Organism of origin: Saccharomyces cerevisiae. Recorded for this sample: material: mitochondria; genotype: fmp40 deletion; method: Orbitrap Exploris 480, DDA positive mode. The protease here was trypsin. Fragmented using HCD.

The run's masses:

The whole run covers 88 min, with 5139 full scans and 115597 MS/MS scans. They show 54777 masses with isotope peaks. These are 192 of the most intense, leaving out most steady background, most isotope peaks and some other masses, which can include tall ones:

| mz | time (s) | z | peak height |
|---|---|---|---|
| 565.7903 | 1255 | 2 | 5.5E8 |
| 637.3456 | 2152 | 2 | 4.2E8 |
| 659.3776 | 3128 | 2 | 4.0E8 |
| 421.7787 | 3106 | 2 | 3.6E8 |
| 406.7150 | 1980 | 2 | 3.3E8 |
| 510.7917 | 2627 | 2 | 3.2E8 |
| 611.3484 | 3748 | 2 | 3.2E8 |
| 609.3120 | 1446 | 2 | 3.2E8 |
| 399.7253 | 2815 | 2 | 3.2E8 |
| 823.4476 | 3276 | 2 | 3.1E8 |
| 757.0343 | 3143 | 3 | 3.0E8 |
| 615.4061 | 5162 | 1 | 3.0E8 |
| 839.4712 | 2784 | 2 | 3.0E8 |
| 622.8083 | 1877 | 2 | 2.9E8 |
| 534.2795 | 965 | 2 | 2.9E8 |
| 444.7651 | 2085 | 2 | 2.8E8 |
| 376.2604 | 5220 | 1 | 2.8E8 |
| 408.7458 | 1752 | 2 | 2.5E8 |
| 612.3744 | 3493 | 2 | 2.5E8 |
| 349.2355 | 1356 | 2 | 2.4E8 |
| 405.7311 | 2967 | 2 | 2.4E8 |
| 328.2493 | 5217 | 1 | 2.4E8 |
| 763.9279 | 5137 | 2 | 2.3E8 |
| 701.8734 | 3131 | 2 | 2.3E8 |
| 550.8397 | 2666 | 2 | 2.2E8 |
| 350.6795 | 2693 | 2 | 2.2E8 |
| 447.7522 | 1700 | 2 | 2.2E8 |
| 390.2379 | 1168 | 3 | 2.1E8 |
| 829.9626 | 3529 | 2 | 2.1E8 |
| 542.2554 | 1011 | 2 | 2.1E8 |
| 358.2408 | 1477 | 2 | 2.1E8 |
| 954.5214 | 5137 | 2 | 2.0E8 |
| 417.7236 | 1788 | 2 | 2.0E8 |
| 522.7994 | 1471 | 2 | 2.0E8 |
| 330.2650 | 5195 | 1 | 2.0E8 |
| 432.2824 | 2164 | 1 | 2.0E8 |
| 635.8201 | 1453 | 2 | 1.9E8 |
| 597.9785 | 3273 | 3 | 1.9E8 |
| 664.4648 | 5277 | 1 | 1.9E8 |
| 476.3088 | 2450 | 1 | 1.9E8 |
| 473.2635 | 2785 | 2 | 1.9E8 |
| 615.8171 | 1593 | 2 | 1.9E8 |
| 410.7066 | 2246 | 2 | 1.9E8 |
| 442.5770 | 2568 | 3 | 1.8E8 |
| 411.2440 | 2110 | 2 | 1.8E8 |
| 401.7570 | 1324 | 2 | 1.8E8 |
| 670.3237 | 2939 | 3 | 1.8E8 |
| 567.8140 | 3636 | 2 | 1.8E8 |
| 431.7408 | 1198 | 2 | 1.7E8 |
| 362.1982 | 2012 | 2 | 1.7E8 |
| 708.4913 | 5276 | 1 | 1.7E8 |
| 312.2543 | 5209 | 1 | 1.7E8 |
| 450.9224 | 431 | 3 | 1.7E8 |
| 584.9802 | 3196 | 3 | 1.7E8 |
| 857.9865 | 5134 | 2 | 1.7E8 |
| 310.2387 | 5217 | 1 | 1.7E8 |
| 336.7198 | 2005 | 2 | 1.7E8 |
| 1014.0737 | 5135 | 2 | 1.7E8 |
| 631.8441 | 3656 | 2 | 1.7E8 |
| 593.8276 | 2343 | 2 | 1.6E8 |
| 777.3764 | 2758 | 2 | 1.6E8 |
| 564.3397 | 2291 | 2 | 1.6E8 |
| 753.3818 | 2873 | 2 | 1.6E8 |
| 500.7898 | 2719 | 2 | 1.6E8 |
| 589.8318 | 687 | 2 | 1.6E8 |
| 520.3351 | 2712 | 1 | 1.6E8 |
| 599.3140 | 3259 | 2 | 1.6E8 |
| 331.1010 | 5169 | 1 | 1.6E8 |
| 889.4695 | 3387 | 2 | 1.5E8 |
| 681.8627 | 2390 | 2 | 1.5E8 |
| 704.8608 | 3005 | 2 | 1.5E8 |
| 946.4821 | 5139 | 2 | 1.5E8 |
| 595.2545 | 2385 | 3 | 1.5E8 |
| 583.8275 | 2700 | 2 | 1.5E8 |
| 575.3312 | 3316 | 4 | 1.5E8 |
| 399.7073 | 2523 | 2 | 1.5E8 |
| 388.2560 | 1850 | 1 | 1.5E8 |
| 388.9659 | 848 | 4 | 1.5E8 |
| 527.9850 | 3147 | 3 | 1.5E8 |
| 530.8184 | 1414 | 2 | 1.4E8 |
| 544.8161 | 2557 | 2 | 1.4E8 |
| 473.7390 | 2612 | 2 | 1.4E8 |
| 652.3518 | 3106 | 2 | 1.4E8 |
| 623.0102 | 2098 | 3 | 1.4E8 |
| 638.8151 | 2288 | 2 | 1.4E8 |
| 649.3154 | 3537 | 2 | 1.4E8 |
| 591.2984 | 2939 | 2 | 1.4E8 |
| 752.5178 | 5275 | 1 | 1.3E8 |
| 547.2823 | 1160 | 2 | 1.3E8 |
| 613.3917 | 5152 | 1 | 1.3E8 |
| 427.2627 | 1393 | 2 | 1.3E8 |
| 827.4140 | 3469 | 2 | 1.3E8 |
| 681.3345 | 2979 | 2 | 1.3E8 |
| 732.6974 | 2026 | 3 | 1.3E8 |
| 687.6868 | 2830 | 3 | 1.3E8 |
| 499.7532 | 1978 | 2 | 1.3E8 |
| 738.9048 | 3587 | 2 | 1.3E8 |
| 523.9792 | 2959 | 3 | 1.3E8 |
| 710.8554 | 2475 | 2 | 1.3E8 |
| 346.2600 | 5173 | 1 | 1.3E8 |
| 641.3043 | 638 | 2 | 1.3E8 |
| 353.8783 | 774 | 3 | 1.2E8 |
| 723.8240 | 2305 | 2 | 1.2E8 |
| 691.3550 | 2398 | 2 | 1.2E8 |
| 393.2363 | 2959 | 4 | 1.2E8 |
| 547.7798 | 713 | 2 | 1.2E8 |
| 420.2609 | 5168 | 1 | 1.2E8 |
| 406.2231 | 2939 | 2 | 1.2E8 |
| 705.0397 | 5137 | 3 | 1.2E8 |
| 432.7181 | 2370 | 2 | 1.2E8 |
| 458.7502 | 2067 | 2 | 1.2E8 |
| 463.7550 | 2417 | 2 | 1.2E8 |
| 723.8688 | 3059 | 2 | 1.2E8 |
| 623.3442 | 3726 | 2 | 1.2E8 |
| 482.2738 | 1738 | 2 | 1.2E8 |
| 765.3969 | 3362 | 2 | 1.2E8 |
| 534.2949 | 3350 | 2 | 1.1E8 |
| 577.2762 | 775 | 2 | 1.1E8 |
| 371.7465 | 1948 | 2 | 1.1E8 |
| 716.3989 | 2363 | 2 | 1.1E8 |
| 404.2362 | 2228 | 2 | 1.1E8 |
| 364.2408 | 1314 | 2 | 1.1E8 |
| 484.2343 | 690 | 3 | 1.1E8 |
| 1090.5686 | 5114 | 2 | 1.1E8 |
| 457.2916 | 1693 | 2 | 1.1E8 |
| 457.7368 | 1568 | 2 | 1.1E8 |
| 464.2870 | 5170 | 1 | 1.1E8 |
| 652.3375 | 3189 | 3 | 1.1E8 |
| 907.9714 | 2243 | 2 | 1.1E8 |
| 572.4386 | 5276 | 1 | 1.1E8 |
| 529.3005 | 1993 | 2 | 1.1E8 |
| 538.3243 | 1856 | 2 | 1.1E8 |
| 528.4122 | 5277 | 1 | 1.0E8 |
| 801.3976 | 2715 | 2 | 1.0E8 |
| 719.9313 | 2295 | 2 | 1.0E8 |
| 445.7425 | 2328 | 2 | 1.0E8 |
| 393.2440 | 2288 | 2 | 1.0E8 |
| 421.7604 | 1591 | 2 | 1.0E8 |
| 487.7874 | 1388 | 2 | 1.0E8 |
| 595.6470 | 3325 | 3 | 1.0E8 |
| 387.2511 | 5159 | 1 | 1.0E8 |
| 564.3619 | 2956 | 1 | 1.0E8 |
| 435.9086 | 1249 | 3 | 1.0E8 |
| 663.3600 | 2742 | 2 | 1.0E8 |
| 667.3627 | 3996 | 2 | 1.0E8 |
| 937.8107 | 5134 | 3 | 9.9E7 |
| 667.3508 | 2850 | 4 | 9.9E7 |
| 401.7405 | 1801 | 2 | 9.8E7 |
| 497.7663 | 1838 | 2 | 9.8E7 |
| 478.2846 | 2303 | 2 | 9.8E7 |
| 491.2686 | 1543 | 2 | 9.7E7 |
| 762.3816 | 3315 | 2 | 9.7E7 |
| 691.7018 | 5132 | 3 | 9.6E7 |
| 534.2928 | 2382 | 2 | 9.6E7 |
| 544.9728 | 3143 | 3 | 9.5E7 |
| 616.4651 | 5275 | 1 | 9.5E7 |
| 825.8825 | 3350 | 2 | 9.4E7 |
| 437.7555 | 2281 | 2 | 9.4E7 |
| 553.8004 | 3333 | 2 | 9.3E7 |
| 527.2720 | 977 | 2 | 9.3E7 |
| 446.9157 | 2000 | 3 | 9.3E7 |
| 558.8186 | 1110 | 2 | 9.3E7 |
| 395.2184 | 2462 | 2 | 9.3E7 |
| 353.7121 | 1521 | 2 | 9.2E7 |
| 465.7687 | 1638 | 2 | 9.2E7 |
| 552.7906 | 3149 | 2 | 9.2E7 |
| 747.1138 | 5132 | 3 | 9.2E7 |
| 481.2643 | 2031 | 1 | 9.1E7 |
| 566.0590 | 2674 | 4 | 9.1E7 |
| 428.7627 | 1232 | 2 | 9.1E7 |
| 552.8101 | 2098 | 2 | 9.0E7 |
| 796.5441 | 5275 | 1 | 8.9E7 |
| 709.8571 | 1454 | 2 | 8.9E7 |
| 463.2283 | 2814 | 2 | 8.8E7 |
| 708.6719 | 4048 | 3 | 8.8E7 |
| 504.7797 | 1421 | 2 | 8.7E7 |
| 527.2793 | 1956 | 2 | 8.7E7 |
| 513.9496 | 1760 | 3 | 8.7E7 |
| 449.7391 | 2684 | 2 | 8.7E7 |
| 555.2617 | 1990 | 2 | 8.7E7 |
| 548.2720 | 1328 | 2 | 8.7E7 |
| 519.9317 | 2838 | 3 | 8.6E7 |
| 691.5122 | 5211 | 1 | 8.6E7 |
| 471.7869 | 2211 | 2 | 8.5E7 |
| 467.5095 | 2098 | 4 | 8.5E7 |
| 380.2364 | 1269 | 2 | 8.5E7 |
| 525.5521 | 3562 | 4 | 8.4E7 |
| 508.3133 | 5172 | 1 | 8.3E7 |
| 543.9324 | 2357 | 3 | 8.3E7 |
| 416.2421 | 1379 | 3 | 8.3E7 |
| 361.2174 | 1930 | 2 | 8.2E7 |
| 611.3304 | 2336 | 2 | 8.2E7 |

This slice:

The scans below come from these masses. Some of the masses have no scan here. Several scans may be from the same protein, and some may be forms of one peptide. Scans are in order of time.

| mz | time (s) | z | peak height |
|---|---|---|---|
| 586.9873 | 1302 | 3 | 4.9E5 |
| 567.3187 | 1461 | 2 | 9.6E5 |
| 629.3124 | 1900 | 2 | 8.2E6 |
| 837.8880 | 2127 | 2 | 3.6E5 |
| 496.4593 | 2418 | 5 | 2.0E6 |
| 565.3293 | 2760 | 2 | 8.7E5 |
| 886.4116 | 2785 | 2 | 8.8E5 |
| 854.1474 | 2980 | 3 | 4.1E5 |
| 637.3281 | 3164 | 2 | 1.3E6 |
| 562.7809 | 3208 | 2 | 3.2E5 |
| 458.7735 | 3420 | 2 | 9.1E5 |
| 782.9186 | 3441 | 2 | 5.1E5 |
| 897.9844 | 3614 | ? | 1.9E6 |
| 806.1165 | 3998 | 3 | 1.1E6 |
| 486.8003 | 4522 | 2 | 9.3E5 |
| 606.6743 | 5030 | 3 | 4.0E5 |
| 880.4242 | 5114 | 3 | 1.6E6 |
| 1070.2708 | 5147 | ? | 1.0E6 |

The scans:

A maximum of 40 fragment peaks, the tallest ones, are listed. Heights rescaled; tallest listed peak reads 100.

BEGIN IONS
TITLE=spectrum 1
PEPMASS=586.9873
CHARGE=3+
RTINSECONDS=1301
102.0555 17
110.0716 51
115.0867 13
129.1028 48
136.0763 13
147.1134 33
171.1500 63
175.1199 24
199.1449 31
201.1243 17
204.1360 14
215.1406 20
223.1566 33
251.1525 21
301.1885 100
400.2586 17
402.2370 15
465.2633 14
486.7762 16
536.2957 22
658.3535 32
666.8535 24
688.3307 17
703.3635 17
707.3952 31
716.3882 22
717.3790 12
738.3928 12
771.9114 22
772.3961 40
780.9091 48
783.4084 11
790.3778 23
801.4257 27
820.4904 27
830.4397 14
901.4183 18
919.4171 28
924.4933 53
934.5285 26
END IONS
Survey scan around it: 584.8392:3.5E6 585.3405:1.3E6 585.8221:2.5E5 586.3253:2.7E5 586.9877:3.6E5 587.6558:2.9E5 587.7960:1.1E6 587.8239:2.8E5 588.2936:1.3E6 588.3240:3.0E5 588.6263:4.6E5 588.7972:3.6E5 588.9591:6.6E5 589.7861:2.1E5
Match: unassigned

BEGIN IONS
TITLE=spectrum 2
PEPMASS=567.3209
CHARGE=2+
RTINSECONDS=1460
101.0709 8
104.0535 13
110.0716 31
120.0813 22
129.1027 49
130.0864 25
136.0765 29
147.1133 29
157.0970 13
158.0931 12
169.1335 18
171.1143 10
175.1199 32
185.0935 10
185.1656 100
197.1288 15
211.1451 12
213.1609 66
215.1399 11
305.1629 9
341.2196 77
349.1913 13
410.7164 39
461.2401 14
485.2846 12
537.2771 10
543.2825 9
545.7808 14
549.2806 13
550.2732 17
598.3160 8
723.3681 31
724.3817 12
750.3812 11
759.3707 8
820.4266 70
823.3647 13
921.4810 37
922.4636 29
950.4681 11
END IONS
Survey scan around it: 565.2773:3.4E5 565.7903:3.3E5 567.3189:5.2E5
Match: VITPSSTVAMK 0.99
Ions assigned: 104.05 -> Imm-M, 129.10 -> y(1)-H2O, 130.09 -> y(1)-NH3, 147.11 -> y(1), 157.10 -> int(PS-CO), 171.11 -> int(VA), 185.09 -> int(PS), 185.17 -> a(2), 197.13 -> int(IT-H2O), 213.16 -> b(2), 215.14 -> int(IT), 349.19 -> y(3), 410.72 -> y(8)²⁺, 461.24 -> y(9)²⁺, 543.28 -> int(PSSTVA), 723.37 -> y(7), 820.43 -> y(8), 921.48 -> y(9)

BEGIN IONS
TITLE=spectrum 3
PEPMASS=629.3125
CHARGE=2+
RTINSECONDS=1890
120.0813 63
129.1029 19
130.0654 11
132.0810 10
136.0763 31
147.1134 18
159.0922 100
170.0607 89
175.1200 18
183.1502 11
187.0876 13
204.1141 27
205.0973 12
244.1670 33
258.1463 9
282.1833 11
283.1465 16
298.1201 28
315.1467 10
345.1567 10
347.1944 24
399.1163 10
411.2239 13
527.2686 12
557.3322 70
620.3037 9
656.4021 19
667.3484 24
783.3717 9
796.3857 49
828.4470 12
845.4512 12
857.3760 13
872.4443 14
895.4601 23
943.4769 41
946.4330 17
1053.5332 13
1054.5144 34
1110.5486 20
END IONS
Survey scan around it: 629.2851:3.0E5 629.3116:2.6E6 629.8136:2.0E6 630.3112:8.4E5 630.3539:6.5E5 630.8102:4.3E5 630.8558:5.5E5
Match: WQN[+0.9840]GDVPIAEK 0.99
Ions assigned: 129.10 -> y(1)-H2O, 147.11 -> y(1), 159.09 -> Imm-W, 258.15 -> y(2)-H2O, 282.18 -> int(PIA), 298.12 -> b(2)-NH3, 315.15 -> b(2), 347.19 -> y(3), 411.22 -> int(PIAE), 527.27 -> y(10)-H2O²⁺, 557.33 -> y(5), 620.30 -> parent-H2O²⁺, 656.40 -> y(6), 828.45 -> y(8), 943.48 -> y(9), 1053.53 -> y(10)-H2O, 1054.51 -> y(10)-NH3

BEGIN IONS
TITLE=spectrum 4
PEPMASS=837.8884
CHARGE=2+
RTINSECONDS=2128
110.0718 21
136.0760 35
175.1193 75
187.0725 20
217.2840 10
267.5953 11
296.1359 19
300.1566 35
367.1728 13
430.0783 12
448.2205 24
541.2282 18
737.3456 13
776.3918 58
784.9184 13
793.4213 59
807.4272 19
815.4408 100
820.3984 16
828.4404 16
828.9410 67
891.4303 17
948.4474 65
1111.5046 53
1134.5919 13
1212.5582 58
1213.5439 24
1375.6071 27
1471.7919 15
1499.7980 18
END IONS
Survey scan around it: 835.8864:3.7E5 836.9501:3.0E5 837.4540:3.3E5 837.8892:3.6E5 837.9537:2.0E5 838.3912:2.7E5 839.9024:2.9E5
Match: GEIYTYGDGSAISADR 0.99
Ions assigned: 136.08 -> Imm-Y, 175.12 -> y(1), 187.07 -> b(2), 300.16 -> b(3), 448.22 -> y(4), 776.39 -> y(8), 891.43 -> y(9), 948.45 -> y(10), 1111.50 -> y(11), 1212.56 -> y(12), 1375.61 -> y(13)

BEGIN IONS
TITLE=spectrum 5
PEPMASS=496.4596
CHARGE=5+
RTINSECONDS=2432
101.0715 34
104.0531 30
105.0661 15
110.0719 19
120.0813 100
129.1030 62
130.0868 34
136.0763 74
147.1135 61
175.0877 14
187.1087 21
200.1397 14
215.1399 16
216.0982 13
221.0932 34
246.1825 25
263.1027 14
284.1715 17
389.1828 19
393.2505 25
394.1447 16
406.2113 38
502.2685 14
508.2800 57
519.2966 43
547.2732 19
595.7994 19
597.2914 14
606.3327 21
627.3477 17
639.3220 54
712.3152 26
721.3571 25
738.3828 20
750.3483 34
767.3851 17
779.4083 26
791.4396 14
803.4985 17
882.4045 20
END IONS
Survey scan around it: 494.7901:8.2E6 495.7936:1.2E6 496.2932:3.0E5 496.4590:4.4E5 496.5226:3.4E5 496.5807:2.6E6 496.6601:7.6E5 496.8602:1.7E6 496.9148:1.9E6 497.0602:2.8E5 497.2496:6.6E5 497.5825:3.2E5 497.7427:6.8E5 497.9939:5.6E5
Match: EVHLELM[+15.9949]KDPISQDSLETIHK 0.60
Ions assigned: 101.07 -> Imm-Q, 104.05 -> Imm-M, 110.07 -> Imm-H, 129.10 -> y(1)-H2O, 130.09 -> y(1)-NH3, 147.11 -> y(1), 284.17 -> y(2), 547.27 -> b(9)-H2O²⁺, 595.80 -> b(10)-H2O²⁺, 627.35 -> y(5)

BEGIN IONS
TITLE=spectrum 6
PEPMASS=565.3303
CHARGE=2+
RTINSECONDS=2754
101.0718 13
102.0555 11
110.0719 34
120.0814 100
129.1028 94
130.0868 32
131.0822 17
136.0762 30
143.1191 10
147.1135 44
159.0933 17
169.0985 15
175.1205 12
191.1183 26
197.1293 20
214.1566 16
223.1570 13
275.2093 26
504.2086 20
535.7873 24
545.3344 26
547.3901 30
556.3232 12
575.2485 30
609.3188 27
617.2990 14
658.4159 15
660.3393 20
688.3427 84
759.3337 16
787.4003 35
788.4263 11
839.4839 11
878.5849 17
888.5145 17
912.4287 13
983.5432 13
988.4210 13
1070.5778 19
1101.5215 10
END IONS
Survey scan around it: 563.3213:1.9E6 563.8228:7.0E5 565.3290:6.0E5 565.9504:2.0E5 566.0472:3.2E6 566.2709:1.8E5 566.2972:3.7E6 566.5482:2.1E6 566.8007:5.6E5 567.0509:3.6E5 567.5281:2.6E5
Match: QLTEIN[+0.9840]GLLK 0.70
Ions assigned: 101.07 -> a(1), 102.06 -> Imm-E, 129.10 -> y(1)-H2O, 130.09 -> y(1)-NH3, 147.11 -> y(1), 214.16 -> a(2), 545.33 -> y(5), 556.32 -> parent-H2O²⁺, 658.42 -> y(6), 888.51 -> y(8), 983.54 -> b(9)

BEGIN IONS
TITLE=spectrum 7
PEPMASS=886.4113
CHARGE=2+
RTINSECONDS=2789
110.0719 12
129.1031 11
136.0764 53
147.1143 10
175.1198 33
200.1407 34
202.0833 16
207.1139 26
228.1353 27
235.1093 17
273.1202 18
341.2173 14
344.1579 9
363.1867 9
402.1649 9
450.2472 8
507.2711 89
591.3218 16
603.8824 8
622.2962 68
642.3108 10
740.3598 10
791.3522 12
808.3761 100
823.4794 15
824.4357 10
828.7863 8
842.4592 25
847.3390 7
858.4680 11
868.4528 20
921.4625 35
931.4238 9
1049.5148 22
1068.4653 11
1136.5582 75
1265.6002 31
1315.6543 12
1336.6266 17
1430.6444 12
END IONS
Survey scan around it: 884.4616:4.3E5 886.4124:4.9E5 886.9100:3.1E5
Match: YASNAESQIWN[+0.9840]GFQR 0.99
Ions assigned: 136.08 -> Imm-Y, 175.12 -> y(1), 202.08 -> int(SN), 207.11 -> a(2), 235.11 -> b(2), 273.12 -> int(ASN), 344.16 -> int(ASNA), 402.16 -> int(SNAE), 450.25 -> y(3), 507.27 -> y(4), 622.30 -> y(5), 791.35 -> y(6)-NH3, 808.38 -> y(6), 921.46 -> y(7), 1049.51 -> y(8), 1136.56 -> y(9), 1265.60 -> y(10), 1336.63 -> y(11)

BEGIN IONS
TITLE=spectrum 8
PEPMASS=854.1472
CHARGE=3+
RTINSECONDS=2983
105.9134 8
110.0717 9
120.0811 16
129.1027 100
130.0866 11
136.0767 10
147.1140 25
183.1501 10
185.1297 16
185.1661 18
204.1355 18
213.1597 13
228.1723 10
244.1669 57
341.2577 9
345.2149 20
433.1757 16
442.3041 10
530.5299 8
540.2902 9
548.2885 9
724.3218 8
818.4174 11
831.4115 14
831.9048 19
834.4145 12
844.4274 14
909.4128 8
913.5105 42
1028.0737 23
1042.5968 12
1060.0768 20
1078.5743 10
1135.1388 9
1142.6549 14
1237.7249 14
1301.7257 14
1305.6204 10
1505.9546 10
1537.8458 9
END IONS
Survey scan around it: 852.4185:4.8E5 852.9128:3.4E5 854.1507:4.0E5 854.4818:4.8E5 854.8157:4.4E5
Match: KVITPSSTVAM[+15.9949]KPM[+15.9949]ELPFIITPK 0.90
Ions assigned: 120.08 -> Imm-F, 129.10 -> y(1)-H2O, 130.09 -> y(1)-NH3, 147.11 -> y(1), 228.17 -> b(2), 244.17 -> y(2), 341.26 -> b(3), 345.21 -> y(3), 442.30 -> b(4), 1028.07 -> y(19)-CH4SO²⁺, 1060.08 -> y(19)²⁺, 1237.72 -> y(11)-CH4SO, 1301.73 -> y(11)

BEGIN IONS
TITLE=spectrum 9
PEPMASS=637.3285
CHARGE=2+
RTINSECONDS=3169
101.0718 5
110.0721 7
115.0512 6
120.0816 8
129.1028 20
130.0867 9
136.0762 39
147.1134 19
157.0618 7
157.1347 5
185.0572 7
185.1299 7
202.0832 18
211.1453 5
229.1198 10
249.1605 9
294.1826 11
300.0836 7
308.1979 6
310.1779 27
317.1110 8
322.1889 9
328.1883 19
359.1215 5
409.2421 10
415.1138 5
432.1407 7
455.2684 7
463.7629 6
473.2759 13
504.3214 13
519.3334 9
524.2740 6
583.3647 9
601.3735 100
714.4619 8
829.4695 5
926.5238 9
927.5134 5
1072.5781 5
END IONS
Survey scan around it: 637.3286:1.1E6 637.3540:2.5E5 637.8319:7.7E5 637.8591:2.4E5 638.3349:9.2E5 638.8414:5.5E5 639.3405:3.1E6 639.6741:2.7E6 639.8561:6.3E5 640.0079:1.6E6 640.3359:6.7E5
Match: SNDDQIPPLFK 0.99
Ions assigned: 101.07 -> Imm-Q, 120.08 -> Imm-F, 129.10 -> y(1)-H2O, 130.09 -> y(1)-NH3, 147.11 -> y(1), 185.06 -> b(2)-NH3, 202.08 -> b(2), 211.15 -> int(IP), 294.18 -> y(2), 300.08 -> b(3)-NH3, 308.20 -> int(IPP), 317.11 -> b(3), 359.12 -> int(DDQ), 415.11 -> b(4)-NH3, 432.14 -> b(4), 455.27 -> int(PPLF), 504.32 -> y(4), 601.37 -> y(5), 714.46 -> y(6), 1072.58 -> y(9)

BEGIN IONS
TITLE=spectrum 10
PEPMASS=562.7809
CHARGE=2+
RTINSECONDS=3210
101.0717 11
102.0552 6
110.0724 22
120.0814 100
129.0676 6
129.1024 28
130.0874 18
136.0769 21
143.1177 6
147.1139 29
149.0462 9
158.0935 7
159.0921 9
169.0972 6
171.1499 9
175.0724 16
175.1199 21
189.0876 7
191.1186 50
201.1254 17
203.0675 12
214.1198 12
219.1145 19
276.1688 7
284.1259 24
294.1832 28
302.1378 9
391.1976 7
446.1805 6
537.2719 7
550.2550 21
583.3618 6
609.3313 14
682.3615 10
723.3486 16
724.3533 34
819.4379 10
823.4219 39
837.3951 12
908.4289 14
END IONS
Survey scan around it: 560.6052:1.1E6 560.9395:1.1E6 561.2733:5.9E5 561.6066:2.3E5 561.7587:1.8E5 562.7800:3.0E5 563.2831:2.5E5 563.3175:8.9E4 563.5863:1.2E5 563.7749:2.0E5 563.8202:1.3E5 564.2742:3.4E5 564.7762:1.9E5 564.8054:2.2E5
Match: DSVVDLSDFK 0.99
Ions assigned: 120.08 -> Imm-F, 129.10 -> y(1)-H2O, 130.09 -> y(1)-NH3, 147.11 -> y(1), 175.07 -> a(2), 201.13 -> int(LS), 203.07 -> b(2), 284.13 -> b(3)-H2O, 294.18 -> y(2), 302.14 -> b(3), 391.20 -> y(3)-H2O, 609.33 -> y(5), 724.35 -> y(6), 823.42 -> y(7)

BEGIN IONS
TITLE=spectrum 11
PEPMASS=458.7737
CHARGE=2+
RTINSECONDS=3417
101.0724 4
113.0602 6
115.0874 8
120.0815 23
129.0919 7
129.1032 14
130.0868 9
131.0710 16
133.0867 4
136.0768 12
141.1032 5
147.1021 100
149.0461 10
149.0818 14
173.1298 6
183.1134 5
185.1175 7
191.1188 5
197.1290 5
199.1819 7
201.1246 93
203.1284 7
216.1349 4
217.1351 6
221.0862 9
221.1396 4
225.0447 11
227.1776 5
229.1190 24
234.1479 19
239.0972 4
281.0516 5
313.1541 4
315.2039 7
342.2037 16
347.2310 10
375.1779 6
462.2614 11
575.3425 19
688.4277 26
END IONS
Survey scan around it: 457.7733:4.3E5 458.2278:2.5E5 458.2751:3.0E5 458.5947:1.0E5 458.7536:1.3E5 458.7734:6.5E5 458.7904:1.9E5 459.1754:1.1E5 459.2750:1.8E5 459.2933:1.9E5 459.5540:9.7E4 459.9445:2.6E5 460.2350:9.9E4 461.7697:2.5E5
Match: DLLLDISK 0.99
Ions assigned: 129.10 -> y(1)-H2O, 130.09 -> y(1)-NH3, 199.18 -> int(LL-CO), 201.12 -> a(2), 216.13 -> y(2)-H2O, 227.18 -> int(LL), 229.12 -> b(2), 234.15 -> y(2), 342.20 -> b(3), 347.23 -> y(3), 462.26 -> y(4), 575.34 -> y(5), 688.43 -> y(6)

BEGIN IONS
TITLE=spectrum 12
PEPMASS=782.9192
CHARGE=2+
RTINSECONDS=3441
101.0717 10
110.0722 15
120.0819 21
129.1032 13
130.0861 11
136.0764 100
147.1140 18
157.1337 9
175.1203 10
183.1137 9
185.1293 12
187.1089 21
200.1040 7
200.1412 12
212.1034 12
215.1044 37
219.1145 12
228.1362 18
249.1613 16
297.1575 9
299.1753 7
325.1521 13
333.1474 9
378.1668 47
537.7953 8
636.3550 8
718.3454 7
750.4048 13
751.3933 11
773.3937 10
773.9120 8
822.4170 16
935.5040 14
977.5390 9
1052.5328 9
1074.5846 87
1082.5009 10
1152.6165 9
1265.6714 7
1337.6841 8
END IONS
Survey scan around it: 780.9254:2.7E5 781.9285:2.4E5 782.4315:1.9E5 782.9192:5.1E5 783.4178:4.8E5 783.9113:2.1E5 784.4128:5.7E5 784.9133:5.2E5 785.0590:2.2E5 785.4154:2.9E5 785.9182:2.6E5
Match: DVYIPNLTSSISQK 0.90
Ions assigned: 101.07 -> Imm-Q, 129.10 -> y(1)-H2O, 130.09 -> y(1)-NH3, 136.08 -> Imm-Y, 147.11 -> y(1), 187.11 -> a(2), 200.14 -> int(NL-CO), 212.10 -> int(PN), 215.10 -> b(2), 228.14 -> int(NL), 378.17 -> b(3), 537.80 -> y(10)²⁺, 750.40 -> y(7), 773.91 -> parent-H2O²⁺, 977.54 -> y(9), 1074.58 -> y(10)

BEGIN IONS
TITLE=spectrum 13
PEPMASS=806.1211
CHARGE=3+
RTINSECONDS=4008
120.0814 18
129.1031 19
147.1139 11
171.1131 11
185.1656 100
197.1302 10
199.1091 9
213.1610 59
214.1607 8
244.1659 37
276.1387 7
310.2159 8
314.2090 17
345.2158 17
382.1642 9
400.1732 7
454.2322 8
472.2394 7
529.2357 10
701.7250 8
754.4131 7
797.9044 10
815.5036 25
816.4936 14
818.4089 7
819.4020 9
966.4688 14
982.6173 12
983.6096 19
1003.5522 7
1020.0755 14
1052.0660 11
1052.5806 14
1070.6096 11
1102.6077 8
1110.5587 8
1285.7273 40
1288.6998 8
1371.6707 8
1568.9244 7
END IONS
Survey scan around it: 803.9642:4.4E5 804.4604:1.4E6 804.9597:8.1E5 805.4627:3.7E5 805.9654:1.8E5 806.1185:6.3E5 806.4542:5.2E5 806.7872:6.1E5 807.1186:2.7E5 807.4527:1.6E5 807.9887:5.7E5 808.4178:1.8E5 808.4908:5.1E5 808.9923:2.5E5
Against scan 8, this peptide measures about 144.08 Da lighter. The peaks in common include scan 8's y(1), y(2) and y(3).
Match: VITPSSTVAM[+15.9949]KPMELPFIITPK 0.90
Ions assigned: 120.08 -> Imm-F, 129.10 -> y(1)-H2O, 147.11 -> y(1), 171.11 -> int(VA), 185.17 -> a(2), 199.11 -> int(TP), 213.16 -> b(2), 244.17 -> y(2), 276.14 -> int(M[+15.9949]K), 314.21 -> b(3), 345.22 -> y(3), 472.24 -> int(PSSTV), 815.50 -> y(7), 1003.55 -> y(18)²⁺, 1020.08 -> y(19)-CH4SO²⁺, 1052.07 -> y(19)²⁺, 1102.61 -> y(20)²⁺, 1285.73 -> y(11)

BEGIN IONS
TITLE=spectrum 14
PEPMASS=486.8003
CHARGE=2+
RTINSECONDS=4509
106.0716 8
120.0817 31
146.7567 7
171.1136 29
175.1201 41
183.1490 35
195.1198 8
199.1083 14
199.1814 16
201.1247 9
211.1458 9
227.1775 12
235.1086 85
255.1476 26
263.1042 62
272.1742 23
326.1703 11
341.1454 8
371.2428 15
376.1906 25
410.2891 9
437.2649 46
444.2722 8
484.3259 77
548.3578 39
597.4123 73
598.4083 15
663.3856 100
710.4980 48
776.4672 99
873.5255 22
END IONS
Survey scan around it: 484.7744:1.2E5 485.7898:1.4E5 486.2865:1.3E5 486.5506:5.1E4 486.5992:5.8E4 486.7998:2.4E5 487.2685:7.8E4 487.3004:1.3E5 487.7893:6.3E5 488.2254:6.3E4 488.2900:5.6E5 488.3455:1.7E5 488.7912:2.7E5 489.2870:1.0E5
Match: DFLLLVPR 0.99
Ions assigned: 120.08 -> Imm-F, 175.12 -> y(1), 199.18 -> int(LL-CO), 227.18 -> int(LL), 235.11 -> a(2), 255.15 -> y(2)-NH3, 263.10 -> b(2), 272.17 -> y(2), 371.24 -> y(3), 376.19 -> b(3), 484.33 -> y(4), 597.41 -> y(5), 710.50 -> y(6)

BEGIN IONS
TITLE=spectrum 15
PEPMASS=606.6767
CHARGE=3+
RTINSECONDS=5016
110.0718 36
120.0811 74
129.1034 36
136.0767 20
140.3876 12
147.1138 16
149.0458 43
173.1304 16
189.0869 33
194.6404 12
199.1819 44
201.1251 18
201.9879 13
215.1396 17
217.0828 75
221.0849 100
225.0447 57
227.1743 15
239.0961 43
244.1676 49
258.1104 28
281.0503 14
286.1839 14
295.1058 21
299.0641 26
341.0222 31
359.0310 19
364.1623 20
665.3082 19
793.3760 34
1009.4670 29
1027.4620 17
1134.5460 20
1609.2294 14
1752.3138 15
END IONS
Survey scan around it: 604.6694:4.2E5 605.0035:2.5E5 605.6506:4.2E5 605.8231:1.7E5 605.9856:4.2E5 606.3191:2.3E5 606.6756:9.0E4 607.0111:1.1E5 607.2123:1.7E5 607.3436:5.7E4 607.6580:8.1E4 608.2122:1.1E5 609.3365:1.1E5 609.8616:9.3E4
Match: no peptide assigned

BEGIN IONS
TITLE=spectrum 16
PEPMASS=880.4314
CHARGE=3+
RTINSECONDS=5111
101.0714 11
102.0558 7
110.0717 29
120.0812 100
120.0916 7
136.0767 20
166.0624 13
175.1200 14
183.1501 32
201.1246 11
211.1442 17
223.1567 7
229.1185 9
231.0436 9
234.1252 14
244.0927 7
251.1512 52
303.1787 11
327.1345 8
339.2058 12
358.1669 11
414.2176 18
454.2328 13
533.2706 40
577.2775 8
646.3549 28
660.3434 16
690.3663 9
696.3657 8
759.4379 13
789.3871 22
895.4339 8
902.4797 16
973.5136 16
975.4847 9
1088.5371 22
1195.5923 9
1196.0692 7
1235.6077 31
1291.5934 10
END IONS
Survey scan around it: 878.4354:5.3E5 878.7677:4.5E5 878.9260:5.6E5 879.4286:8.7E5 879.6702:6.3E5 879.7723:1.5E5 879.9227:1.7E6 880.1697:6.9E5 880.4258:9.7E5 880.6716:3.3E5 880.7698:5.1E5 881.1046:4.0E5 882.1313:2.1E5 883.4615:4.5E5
Match: LHYYLSQAADEIFDALENENKR 0.99
Ions assigned: 101.07 -> Imm-Q, 102.06 -> Imm-E, 110.07 -> Imm-H, 120.08 -> Imm-F, 136.08 -> Imm-Y, 175.12 -> y(1), 201.12 -> int(LS), 223.16 -> a(2), 244.09 -> int(EN), 251.15 -> b(2), 327.13 -> int(YY), 414.22 -> b(3), 577.28 -> b(4), 660.34 -> y(5), 690.37 -> b(5), 789.39 -> y(6), 902.48 -> y(7), 973.51 -> y(8), 1088.54 -> y(9), 1235.61 -> y(10), 1291.59 -> b(11)

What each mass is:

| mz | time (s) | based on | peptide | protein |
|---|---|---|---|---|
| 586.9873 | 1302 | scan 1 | unassigned | - |
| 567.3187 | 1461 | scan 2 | VITPSSTVAMK | CAT2 |
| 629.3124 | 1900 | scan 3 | WQN[+0.9840]GDVPIAEK | CAT2 |
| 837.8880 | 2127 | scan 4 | GEIYTYGDGSAISADR | YKL187C |
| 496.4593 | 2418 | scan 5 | EVHLELM[+15.9949]KDPISQDSLETIHK (uncertain) | CAT2, if the peptide is right |
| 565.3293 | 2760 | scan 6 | QLTEIN[+0.9840]GLLK (uncertain) | YKL187C, if the peptide is right |
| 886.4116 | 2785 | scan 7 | YASNAESQIWN[+0.9840]GFQR | SAL1 |
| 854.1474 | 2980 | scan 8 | KVITPSSTVAM[+15.9949]KPM[+15.9949]ELPFIITPK | CAT2 |
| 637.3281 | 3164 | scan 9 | SNDDQIPPLFK | CAT2 |
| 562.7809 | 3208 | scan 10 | DSVVDLSDFK | SAL1 |
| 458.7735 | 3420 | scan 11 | DLLLDISK | GEM1 |
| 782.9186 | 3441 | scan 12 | DVYIPNLTSSISQK | APP1 |
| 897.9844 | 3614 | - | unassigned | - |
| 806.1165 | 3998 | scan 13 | VITPSSTVAM[+15.9949]KPMELPFIITPK | CAT2 |
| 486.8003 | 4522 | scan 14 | DFLLLVPR | SAL1 |
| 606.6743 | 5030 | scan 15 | unassigned | - |
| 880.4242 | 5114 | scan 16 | LHYYLSQAADEIFDALENENKR | CAT2 |
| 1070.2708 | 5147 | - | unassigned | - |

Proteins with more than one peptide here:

- Scans 2, 3, 8, 9, 13 and 16: 6 peptides of Carnitine O-acetyltransferase, mitochondrial (CAT2, P32796). These scans cover residues 408-430, 524-534, 571-581 and 645-666 of its 670 residues. Scan 5 may belong here too.
- Scans 7, 10 and 14: 3 peptides of Truncated non-functional calcium-binding mitochondrial carrier SAL1-1 (SAL1, D6W196). These scans cover residues 66-75, 77-91 and 183-190 of its 494 residues.